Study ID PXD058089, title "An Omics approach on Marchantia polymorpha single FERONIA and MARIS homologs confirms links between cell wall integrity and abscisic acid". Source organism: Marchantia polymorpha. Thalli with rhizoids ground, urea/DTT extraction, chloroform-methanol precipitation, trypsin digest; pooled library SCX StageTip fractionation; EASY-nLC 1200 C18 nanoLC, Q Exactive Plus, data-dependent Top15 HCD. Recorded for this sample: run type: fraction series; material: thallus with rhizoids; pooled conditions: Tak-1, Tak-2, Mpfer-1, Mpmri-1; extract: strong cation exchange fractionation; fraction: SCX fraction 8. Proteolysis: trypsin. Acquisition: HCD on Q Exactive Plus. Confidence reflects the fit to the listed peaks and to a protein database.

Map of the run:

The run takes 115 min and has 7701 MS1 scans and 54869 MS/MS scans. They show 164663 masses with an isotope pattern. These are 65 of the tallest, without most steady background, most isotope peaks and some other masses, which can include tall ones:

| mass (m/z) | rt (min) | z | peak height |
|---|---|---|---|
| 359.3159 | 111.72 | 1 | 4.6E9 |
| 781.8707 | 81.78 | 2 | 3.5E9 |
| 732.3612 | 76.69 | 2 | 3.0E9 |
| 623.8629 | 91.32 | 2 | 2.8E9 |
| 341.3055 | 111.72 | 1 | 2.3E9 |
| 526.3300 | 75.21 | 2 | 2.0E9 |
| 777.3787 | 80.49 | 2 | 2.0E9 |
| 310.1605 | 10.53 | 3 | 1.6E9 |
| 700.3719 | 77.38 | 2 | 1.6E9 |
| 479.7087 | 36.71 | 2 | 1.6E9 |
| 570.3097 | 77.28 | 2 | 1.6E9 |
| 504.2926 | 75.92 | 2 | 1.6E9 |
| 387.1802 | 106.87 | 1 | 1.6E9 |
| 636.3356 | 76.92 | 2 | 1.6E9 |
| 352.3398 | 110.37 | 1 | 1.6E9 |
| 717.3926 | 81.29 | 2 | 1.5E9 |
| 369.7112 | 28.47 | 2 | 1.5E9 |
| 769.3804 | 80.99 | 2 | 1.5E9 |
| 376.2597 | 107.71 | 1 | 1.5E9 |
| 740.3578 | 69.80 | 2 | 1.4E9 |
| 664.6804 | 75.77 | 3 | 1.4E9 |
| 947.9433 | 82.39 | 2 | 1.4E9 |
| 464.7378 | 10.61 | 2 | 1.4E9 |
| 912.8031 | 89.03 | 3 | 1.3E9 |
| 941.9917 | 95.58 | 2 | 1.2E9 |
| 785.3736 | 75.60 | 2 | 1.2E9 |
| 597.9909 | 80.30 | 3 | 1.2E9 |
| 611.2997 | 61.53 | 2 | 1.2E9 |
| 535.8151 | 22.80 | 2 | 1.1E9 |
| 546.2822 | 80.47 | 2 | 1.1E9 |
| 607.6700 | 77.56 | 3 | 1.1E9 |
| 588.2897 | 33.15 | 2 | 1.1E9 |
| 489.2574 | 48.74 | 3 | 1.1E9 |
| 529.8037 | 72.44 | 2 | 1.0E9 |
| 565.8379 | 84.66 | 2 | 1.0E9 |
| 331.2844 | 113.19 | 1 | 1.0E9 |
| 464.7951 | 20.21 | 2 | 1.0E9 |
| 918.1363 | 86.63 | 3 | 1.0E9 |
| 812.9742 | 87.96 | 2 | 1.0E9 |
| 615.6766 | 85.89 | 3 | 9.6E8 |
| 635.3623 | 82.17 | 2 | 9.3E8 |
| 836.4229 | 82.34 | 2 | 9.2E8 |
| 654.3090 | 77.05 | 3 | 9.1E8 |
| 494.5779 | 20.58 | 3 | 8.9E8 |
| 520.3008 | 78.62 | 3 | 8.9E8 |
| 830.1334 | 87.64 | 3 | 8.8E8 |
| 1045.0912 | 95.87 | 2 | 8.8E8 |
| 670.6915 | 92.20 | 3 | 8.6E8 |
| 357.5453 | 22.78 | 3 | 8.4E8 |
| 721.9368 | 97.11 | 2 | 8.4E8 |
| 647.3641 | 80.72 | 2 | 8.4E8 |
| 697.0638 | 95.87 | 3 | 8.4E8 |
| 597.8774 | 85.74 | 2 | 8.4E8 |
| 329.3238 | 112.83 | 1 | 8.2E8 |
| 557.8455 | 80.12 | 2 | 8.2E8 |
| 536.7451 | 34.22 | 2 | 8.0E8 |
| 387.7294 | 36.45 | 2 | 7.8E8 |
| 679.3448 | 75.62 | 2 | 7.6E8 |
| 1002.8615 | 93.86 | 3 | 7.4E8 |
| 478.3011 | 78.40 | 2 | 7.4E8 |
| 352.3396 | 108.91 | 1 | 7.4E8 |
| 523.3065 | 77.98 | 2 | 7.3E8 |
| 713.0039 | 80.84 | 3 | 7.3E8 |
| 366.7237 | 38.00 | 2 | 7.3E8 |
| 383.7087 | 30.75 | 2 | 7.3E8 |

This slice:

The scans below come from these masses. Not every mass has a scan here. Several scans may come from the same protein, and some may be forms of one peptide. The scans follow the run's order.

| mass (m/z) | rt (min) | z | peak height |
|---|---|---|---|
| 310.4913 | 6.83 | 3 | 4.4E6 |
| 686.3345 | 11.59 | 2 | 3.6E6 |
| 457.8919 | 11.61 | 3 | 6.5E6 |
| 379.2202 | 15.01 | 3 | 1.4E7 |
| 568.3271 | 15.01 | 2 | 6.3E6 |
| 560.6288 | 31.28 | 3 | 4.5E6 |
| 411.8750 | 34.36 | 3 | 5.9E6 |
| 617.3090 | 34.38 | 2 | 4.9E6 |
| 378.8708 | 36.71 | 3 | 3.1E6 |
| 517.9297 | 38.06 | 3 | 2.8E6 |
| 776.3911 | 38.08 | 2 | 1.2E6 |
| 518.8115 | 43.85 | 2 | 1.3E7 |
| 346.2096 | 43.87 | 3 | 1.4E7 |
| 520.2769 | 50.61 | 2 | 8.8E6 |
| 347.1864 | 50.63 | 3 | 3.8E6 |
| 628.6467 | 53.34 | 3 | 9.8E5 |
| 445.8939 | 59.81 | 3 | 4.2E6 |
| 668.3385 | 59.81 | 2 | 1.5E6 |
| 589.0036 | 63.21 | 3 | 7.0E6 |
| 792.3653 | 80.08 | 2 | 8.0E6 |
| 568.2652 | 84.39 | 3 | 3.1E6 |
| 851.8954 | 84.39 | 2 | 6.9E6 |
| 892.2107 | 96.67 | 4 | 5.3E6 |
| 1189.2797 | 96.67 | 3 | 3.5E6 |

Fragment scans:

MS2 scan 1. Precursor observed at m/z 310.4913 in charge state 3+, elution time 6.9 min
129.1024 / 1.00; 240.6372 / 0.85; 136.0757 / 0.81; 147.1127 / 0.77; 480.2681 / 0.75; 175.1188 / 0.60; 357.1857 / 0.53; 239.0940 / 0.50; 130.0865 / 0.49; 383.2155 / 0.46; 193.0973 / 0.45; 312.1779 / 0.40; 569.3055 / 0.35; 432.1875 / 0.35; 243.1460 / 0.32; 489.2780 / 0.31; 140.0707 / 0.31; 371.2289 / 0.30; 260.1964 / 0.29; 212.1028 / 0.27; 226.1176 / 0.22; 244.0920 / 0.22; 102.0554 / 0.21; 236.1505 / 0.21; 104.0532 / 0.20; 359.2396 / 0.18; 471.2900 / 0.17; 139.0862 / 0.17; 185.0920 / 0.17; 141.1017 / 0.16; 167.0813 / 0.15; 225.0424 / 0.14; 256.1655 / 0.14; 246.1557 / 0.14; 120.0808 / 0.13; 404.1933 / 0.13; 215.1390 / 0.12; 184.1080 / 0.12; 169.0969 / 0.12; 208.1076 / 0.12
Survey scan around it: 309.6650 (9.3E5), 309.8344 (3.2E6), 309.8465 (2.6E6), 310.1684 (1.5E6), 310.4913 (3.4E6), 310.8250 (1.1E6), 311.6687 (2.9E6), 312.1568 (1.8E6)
Explained peaks: 175.12 (y1); 312.18 (y2); 383.22 (y3); 480.27 (y4); 240.64 (y4 2+); 212.10 (b2-H2O); 432.19 (b4-H2O); 136.08 (Y immonium)
Proposed peptide: QTGYPAHR (0.99)
Protein: HP domain-containing protein (MARPO_0061s0057, A0A2R6WSG5)

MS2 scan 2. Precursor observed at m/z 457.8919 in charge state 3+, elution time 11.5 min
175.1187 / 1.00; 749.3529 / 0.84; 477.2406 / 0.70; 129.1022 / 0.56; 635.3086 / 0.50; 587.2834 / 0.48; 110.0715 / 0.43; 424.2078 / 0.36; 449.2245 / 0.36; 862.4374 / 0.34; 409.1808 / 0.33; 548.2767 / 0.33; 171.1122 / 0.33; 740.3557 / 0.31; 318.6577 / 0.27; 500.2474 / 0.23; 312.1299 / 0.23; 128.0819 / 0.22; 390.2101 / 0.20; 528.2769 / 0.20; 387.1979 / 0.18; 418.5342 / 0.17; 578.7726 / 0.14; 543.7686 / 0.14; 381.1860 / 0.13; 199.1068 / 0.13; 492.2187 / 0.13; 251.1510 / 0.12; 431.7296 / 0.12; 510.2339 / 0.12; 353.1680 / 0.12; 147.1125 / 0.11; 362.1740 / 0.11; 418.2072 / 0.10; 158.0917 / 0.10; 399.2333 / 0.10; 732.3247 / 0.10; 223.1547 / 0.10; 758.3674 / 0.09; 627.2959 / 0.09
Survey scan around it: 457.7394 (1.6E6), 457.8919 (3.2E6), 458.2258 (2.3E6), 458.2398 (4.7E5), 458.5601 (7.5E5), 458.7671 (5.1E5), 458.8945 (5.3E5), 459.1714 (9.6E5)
Explained peaks: 175.12 (y1); 390.21 (y3); 477.24 (y4); 548.28 (y5); 635.31 (y6); 749.35 (y7); 862.44 (y8); 431.73 (y8 2+); 500.25 (y9 2+); 543.77 (y10 2+); 587.28 (y11 2+); 424.21 (y12 3+); 199.11 (b2); 510.23 (b5); 158.09 (y1-NH3); 732.32 (y7-NH3); 578.77 (y11-NH3 2+); 627.30 (y12-NH3 2+); 492.22 (b5-H2O); 171.11 (a2); 223.15 (int HI-CO); 251.15 (int HI); 312.13 (int SSH); 409.18 (int PSSH); 110.07 (H immonium)
Proposed peptide: TPSSHINSASSQR (0.99)
Protein: HP domain-containing protein (MARPO_0061s0057, A0A2R6WSG5)
Another precursor seems to contribute: RLEEPDR (2+, m/z 457.74): 387.20 (y3); 399.23 (b3); 528.28 (b4); 740.36 (b6); 758.37 (y6)

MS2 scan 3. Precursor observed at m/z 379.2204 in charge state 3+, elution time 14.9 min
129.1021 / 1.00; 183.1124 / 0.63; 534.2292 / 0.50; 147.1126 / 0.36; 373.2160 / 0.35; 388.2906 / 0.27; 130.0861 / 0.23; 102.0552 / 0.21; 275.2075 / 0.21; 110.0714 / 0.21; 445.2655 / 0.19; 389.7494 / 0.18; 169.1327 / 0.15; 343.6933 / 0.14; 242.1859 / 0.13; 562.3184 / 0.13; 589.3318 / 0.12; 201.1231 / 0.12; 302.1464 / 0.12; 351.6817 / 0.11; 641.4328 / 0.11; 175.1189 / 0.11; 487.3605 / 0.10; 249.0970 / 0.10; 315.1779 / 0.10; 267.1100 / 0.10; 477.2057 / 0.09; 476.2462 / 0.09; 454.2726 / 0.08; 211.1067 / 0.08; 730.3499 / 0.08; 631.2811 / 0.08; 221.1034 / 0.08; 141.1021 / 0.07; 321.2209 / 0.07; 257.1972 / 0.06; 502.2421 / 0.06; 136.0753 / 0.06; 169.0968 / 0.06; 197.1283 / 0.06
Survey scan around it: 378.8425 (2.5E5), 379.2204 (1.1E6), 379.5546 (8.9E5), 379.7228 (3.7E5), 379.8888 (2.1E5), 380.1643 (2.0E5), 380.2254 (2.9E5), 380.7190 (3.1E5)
Explained peaks: 147.11 (y1); 275.21 (y2); 388.29 (y3); 487.36 (y4); 641.43 (y6); 321.22 (y6 2+); 389.75 (y7 2+); 454.27 (y8 2+); 129.10 (y1-H2O); 130.09 (y1-NH3); 257.20 (y2-H2O); 445.27 (y8-H2O 2+); 211.11 (b2-H2O); 477.21 (b4-H2O); 534.23 (b5-H2O); 631.28 (b6-H2O); 730.35 (b7-H2O); 102.06 (a1); 201.12 (a2); 373.22 (prec-H2O 3+); 169.13 (int PV-CO); 197.13 (int PV); 242.19 (int LK); 249.10 (int EH-H2O); 267.11 (int EH); 110.07 (H immonium)
Proposed peptide: EVEHGPVLKK (0.99)
Protein: HP domain-containing protein (MARPO_0061s0057, A0A2R6WSG5)

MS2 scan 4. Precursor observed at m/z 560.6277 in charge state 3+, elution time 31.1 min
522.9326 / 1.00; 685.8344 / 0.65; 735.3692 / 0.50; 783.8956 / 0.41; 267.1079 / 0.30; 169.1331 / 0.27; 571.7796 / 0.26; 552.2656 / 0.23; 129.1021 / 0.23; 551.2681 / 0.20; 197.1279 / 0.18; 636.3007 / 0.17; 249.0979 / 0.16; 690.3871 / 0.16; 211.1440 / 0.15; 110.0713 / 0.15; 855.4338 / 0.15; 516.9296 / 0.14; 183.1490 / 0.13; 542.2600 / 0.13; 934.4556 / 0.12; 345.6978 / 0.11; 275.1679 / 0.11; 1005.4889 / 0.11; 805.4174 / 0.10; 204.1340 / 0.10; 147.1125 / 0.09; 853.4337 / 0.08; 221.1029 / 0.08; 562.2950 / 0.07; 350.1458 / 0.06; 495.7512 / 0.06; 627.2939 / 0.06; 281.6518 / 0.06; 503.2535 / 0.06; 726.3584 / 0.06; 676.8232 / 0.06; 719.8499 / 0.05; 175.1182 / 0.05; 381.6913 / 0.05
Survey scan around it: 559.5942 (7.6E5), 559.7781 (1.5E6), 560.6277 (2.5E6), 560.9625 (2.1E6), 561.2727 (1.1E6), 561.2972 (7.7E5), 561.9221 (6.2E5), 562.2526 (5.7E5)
Explained peaks: 147.11 (y1); 690.39 (y6); 345.70 (y6 2+); 805.42 (y7); 934.46 (y8); 1005.49 (y9); 503.25 (y9 2+); 571.78 (y10 2+); 636.30 (y11 2+); 685.83 (y12 2+); 735.37 (y13 2+); 783.90 (y14 2+); 522.93 (y14 3+); 211.14 (b2); 495.75 (b9 2+); 129.10 (y1-H2O); 627.29 (y11-H2O 2+); 676.82 (y12-H2O 2+); 726.36 (y13-H2O 2+); 183.15 (a2); 169.13 (int PV-CO); 197.13 (int PV); 249.10 (int EH-H2O); 267.11 (int EH); 562.30 (int PVVEH); 110.07 (H immonium)
Proposed peptide: LPVVEHAEDGTTQRK (0.99)
Protein: HP domain-containing protein (MARPO_0061s0057, A0A2R6WSG5)

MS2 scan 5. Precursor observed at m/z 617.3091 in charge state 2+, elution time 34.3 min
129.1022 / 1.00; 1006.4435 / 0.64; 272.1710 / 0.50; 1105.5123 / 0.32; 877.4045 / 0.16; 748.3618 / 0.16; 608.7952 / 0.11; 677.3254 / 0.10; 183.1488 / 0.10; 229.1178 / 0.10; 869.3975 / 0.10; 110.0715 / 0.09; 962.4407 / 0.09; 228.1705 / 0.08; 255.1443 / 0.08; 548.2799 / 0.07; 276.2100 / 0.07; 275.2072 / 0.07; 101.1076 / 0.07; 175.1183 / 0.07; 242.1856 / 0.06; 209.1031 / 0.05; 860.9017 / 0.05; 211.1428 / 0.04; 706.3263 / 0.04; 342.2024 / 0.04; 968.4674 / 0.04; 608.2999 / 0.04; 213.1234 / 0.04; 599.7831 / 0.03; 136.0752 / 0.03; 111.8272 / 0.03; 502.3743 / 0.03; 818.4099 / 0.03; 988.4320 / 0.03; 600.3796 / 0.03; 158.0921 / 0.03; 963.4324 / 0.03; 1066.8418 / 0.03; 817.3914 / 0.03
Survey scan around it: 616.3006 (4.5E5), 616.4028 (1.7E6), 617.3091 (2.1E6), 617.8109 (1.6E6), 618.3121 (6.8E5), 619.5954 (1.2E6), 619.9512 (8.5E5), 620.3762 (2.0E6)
Explained peaks: 175.12 (y1); 272.17 (y2); 548.28 (y4); 677.33 (y5); 748.36 (y6); 877.40 (y7); 1006.44 (y8); 1105.51 (y9); 228.17 (b2); 962.44 (b8); 158.09 (y1-NH3); 255.14 (y2-NH3); 988.43 (y8-H2O); 211.14 (b2-NH3); 101.11 (a1); 608.30 (prec-H2O 2+); 608.80 (prec-NH3 2+); 229.12 (int VE)
Proposed peptide: KVEEAEFEPR (0.99)
Protein: HP domain-containing protein (MARPO_0061s0057, A0A2R6WSG5)

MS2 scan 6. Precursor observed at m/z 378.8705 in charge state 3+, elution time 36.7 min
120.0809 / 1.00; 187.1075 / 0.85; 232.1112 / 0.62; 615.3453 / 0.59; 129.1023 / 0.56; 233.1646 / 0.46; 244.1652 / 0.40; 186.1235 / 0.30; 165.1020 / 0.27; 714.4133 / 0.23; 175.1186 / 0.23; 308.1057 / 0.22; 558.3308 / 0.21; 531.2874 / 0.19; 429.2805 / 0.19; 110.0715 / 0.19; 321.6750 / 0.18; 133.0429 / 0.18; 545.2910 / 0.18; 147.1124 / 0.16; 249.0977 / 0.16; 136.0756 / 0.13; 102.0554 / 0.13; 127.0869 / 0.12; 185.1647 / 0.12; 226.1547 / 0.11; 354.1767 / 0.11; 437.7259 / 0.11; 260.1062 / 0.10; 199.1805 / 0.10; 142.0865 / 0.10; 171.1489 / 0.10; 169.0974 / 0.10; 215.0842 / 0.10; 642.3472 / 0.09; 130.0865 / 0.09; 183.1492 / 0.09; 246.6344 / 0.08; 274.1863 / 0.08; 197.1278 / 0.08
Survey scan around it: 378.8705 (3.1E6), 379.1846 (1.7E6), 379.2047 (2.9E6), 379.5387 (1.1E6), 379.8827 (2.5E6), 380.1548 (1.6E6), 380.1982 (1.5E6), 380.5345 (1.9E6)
Explained peaks: 147.11 (y1); 244.17 (y2); 429.28 (y4); 615.35 (y6); 714.41 (y7); 437.73 (y8 2+); 129.10 (y1-H2O); 130.09 (y1-NH3); 226.15 (y2-H2O); 233.16 (a2); 102.06 (E immonium); 120.08 (F immonium); 133.04 (C(cam) immonium)
Proposed peptide: LFC(cam)VGEGKPK (0.99)
Protein: HP domain-containing protein (MARPO_0061s0057, A0A2R6WSG5)

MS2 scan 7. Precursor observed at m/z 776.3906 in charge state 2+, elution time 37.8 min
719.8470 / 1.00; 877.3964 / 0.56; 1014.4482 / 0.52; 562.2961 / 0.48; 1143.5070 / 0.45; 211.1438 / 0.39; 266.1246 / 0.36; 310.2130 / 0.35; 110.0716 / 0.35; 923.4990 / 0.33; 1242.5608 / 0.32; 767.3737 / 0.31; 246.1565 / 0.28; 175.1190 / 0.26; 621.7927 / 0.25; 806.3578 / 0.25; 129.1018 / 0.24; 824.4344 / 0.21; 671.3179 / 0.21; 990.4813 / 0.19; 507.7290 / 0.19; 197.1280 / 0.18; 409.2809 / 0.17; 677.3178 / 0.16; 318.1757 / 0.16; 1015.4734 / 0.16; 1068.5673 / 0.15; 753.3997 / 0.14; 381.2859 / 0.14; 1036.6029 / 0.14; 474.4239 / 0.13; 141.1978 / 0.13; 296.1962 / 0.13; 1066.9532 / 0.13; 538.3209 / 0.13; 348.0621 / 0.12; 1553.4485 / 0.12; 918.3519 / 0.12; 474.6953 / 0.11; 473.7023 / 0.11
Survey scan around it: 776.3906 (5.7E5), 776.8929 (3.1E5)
Against scan 4, the neutral mass is about 128.09 Da lighter. Shared peaks include that scan's b2. Shifted by that mass, divided by the ion's charge: that scan's y6 to 562.30 (y5 here), y7 to 677.32 (y6 here), y8 to 806.36 (y7 here), y9 to 877.40 (y8 here), y10 2+ to 507.73 (y9 2+ here).
Explained peaks: 175.12 (y1); 562.30 (y5); 677.32 (y6); 806.36 (y7); 877.40 (y8); 1014.45 (y9); 507.73 (y9 2+); 1143.51 (y10); 1242.56 (y11); 621.79 (y11 2+); 671.32 (y12 2+); 719.85 (y13 2+); 211.14 (b2); 310.21 (b3); 409.28 (b4); 538.32 (b5); 990.48 (b9); 381.29 (a4); 767.37 (prec-H2O 2+); 197.13 (int PV); 296.20 (int PVV); 110.07 (H immonium)
Proposed peptide: LPVVEHAEDGTTQR (0.99)
Protein: HP domain-containing protein (MARPO_0061s0057, A0A2R6WSG5)

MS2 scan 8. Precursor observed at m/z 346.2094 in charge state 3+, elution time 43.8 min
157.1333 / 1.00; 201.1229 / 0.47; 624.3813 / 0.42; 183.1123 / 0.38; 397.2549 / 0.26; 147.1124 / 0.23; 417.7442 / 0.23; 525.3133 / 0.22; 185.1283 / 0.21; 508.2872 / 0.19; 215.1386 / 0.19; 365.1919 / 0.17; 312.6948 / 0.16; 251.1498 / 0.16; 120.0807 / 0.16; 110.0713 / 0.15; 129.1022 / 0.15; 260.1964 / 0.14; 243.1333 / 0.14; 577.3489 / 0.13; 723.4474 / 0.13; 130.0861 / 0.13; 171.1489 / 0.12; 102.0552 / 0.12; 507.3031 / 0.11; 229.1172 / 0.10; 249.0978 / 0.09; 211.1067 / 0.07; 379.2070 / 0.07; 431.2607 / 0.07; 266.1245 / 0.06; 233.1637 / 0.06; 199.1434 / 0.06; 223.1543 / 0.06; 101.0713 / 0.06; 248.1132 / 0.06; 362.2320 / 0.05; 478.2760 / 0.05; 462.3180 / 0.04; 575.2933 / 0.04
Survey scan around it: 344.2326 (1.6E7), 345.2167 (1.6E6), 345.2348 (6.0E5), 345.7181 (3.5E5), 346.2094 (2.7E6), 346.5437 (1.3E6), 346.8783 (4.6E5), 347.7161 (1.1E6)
Explained peaks: 147.11 (y1); 260.20 (y2); 397.25 (y3); 525.31 (y4); 624.38 (y5); 312.69 (y5 2+); 723.45 (y6); 362.23 (y6 2+); 185.13 (b2); 129.10 (y1-H2O); 130.09 (y1-NH3); 507.30 (y4-H2O); 508.29 (y4-NH3); 417.74 (y7-H2O 2+); 157.13 (a2); 171.15 (int VV-CO); 199.14 (int VV); 201.12 (int EV-CO); 211.11 (int EV-H2O); 215.14 (int LE-CO); 223.15 (int HL-CO); 229.12 (int EV); 243.13 (int LE); 251.15 (int HL); 266.12 (int QH); 365.19 (int VQH); 379.21 (int QHL); 478.28 (int VQHL); 101.07 (Q immonium); 102.06 (E immonium); 110.07 (H immonium)
Proposed peptide: ALEVVQHLK (0.99)
Protein: HP domain-containing protein (MARPO_0061s0057, A0A2R6WSG5)

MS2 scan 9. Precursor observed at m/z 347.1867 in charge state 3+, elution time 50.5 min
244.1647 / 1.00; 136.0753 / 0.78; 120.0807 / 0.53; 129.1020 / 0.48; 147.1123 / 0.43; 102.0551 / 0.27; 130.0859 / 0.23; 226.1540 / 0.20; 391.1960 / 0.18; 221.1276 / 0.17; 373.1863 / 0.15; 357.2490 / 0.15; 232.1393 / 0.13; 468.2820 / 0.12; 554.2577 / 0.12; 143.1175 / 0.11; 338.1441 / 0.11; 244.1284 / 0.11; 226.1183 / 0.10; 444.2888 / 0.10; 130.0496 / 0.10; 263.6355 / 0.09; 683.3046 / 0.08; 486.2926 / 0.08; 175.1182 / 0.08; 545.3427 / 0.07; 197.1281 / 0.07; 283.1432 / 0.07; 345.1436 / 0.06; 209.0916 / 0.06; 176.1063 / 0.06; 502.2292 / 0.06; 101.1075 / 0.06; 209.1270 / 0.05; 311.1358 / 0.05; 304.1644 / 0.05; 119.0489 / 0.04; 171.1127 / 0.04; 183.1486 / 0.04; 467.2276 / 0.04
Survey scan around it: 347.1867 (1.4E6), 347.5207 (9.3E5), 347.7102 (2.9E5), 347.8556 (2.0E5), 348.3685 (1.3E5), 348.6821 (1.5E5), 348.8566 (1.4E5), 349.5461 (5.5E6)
Explained peaks: 147.11 (y1); 244.16 (y2); 357.25 (y3); 486.29 (y4); 244.13 (b2); 391.20 (b3); 554.26 (b4); 683.30 (b5); 129.10 (y1-H2O); 130.09 (y1-NH3); 226.15 (y2-H2O); 468.28 (y4-H2O); 226.12 (b2-H2O); 373.19 (b3-H2O); 283.14 (int FY-CO); 311.14 (int FY); 101.11 (K immonium); 102.06 (E immonium); 120.08 (F immonium); 136.08 (Y immonium)
Proposed peptide: DKFYELPK (0.99)
Protein: HP domain-containing protein (MARPO_0061s0057, A0A2R6WSG5)

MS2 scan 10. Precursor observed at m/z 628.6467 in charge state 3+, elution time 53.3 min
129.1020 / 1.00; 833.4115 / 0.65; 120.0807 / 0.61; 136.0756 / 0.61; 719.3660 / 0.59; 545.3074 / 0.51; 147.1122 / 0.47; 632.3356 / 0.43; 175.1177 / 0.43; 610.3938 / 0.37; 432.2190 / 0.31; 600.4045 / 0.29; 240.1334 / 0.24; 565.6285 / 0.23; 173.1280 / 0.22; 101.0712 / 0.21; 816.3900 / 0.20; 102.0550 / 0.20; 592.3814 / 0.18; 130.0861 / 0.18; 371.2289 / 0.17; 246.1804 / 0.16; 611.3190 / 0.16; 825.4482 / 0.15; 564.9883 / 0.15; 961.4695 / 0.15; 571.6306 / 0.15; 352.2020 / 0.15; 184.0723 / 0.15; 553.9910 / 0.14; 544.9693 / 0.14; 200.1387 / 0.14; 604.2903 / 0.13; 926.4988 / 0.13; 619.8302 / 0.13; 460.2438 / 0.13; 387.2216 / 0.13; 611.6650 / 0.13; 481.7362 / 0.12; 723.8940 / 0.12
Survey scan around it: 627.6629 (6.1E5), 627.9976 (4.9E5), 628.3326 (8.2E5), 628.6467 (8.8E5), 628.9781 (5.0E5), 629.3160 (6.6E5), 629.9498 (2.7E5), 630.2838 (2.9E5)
Explained peaks: 175.12 (y1); 432.22 (y3); 545.31 (y4); 632.34 (y5); 719.37 (y6); 833.41 (y7); 961.47 (y9); 371.23 (b3); 816.39 (y7-NH3); 240.13 (b2-H2O); 481.74 (b8-H2O 2+); 102.06 (a1); 101.07 (Q immonium); 120.08 (F immonium); 136.08 (Y immonium)
Proposed peptide: EKIYQFNGANSSIQER (0.99)
Protein: HP domain-containing protein (MARPO_0061s0057, A0A2R6WSG5)

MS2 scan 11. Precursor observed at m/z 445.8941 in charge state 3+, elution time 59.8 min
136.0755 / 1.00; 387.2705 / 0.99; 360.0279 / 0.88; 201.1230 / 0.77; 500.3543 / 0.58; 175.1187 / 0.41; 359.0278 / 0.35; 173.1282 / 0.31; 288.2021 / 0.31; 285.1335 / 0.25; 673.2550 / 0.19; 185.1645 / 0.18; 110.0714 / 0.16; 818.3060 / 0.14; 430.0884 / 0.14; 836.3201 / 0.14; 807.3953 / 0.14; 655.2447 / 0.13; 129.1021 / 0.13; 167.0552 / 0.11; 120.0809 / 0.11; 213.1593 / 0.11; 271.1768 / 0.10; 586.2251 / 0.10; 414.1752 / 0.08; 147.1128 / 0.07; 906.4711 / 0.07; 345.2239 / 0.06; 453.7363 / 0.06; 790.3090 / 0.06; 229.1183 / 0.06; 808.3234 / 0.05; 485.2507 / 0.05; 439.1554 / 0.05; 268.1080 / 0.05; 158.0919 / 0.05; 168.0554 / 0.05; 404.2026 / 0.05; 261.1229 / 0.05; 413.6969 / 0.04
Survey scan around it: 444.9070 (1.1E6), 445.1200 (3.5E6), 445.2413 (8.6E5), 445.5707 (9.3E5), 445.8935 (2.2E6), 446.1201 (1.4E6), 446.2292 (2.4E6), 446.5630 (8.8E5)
Explained peaks: 175.12 (y1); 288.20 (y2); 387.27 (y3); 500.35 (y4); 285.13 (b2); 414.18 (b3); 586.23 (b5); 673.26 (b6); 836.32 (b7); 158.09 (y1-NH3); 271.18 (y2-NH3); 655.24 (b6-H2O); 818.31 (b7-H2O); 808.32 (a7); 185.16 (int IV-CO); 213.16 (int IV); 439.16 (int HEGD); 110.07 (H immonium); 120.08 (F immonium); 136.08 (Y immonium)
Proposed peptide: FHEGDSYIVLR (0.99)
Protein: HP domain-containing protein (MARPO_0061s0057, A0A2R6WSG5)

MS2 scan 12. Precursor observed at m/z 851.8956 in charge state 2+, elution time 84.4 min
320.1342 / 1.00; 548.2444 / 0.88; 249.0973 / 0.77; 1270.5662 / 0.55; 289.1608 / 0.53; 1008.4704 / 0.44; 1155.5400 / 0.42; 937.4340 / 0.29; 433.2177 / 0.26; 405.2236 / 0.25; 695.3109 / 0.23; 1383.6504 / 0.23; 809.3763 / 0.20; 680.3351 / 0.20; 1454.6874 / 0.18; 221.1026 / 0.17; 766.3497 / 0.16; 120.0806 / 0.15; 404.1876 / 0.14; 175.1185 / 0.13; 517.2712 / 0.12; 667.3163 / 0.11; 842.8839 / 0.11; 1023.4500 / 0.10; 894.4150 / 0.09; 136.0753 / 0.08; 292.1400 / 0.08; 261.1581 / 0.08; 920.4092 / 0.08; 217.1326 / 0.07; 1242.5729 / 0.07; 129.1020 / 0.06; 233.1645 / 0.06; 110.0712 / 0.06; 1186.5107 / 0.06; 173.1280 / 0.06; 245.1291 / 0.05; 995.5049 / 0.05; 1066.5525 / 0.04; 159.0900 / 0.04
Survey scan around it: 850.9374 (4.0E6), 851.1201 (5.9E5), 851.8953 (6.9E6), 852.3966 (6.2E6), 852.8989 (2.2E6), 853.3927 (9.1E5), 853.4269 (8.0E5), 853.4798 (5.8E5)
Explained peaks: 175.12 (y1); 289.16 (y2); 404.19 (y3); 517.27 (y4); 680.34 (y5); 809.38 (y6); 937.43 (y7); 1008.47 (y8); 1155.54 (y9); 1270.57 (y10); 1383.65 (y11); 1454.69 (y12); 249.10 (b2); 320.13 (b3); 433.22 (b4); 548.24 (b5); 695.31 (b6); 766.35 (b7); 894.42 (b8); 1023.45 (b9); 1186.51 (b10); 920.41 (y7-NH3); 221.10 (a2); 292.14 (a3); 405.22 (a4); 667.32 (a6); 842.88 (prec-H2O 2+); 110.07 (H immonium); 120.08 (F immonium); 136.08 (Y immonium)
Proposed peptide: (pyro)-QHALDFAQEYLDNR (0.99)
Protein: HP domain-containing protein (MARPO_0061s0057, A0A2R6WSG5)

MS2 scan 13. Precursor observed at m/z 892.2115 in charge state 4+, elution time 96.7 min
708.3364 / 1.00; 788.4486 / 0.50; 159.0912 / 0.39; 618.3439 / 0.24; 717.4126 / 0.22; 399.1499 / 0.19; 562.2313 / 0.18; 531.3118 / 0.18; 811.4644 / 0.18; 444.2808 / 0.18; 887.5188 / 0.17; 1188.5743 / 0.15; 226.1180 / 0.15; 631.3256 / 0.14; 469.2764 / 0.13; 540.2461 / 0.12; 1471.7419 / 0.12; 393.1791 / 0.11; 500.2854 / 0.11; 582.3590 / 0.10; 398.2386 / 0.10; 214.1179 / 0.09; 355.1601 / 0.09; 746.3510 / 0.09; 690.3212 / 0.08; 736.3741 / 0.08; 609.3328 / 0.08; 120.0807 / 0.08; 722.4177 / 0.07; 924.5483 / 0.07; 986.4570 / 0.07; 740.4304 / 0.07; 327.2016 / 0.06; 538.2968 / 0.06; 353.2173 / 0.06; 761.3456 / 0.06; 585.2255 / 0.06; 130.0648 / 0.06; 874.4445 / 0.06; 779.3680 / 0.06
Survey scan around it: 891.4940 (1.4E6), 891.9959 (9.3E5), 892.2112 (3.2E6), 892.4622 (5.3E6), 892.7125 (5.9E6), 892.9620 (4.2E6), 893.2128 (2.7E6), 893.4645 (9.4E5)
Explained peaks: 444.28 (y4); 531.31 (y5); 618.34 (y6); 717.41 (y7); 788.45 (y8); 887.52 (y9); 1471.74 (y14); 736.37 (y14 2+); 874.44 (y35 4+); 214.12 (b3); 327.20 (b4); 398.24 (b5); 469.28 (b6); 582.36 (b7); 740.43 (b9); 811.46 (b10); 924.55 (b11); 722.42 (b9-H2O); 226.12 (int QP); 355.16 (int QPE); 399.15 (int PDAD); 585.23 (int PDADW); 120.08 (F immonium); 159.09 (W immonium)
Proposed peptide: AAALAALSAALGQPQPEQTSFAPDADWVAVSSPSIK (0.90)
Protein: HP domain-containing protein (MARPO_0061s0057, A0A2R6WSG5)

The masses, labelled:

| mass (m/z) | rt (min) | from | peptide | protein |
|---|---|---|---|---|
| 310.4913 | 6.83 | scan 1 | QTGYPAHR | HP domain-containing protein (A0A2R6WSG5) |
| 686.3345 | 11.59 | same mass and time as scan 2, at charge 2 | TPSSHINSASSQR | HP domain-containing protein (A0A2R6WSG5) |
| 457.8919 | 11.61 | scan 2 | TPSSHINSASSQR | HP domain-containing protein (A0A2R6WSG5) |
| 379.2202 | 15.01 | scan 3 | EVEHGPVLKK | HP domain-containing protein (A0A2R6WSG5) |
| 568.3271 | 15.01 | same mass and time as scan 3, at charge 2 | EVEHGPVLKK | HP domain-containing protein (A0A2R6WSG5) |
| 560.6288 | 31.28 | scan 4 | LPVVEHAEDGTTQRK | HP domain-containing protein (A0A2R6WSG5) |
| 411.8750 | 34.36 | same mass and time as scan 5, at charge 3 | KVEEAEFEPR | HP domain-containing protein (A0A2R6WSG5) |
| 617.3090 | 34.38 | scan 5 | KVEEAEFEPR | HP domain-containing protein (A0A2R6WSG5) |
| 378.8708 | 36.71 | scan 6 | LFC(cam)VGEGKPK | HP domain-containing protein (A0A2R6WSG5) |
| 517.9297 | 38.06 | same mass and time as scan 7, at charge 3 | LPVVEHAEDGTTQR | HP domain-containing protein (A0A2R6WSG5) |
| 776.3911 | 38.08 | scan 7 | LPVVEHAEDGTTQR | HP domain-containing protein (A0A2R6WSG5) |
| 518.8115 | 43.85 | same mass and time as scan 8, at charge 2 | ALEVVQHLK | HP domain-containing protein (A0A2R6WSG5) |
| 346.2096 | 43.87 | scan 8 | ALEVVQHLK | HP domain-containing protein (A0A2R6WSG5) |
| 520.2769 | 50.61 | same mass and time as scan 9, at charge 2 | DKFYELPK | HP domain-containing protein (A0A2R6WSG5) |
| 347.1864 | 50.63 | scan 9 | DKFYELPK | HP domain-containing protein (A0A2R6WSG5) |
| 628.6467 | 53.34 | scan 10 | EKIYQFNGANSSIQER | HP domain-containing protein (A0A2R6WSG5) |
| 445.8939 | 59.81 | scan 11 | FHEGDSYIVLR | HP domain-containing protein (A0A2R6WSG5) |
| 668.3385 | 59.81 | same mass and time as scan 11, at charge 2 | FHEGDSYIVLR | HP domain-containing protein (A0A2R6WSG5) |
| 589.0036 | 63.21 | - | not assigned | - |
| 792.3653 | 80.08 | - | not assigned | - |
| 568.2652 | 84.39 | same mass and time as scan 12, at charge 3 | (pyro)-QHALDFAQEYLDNR | HP domain-containing protein (A0A2R6WSG5) |
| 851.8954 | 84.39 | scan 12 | (pyro)-QHALDFAQEYLDNR | HP domain-containing protein (A0A2R6WSG5) |
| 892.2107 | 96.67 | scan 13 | AAALAALSAALGQPQPEQTSFAPDADWVAVSSPSIK | HP domain-containing protein (A0A2R6WSG5) |
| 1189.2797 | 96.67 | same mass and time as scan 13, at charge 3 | AAALAALSAALGQPQPEQTSFAPDADWVAVSSPSIK | HP domain-containing protein (A0A2R6WSG5) |

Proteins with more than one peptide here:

- Scans 1, 2, 3, 4, 5, 6, 7, 8, 9, 10, 11, 12 and 13: 13 peptides of HP domain-containing protein (MARPO_0061s0057, A0A2R6WSG5). These scans cover residues 42-52, 131-140, 174-189, 192-200, 256-275, 594-601, 663-676, 731-745, 775-823 and 889-896 of its 909 residues.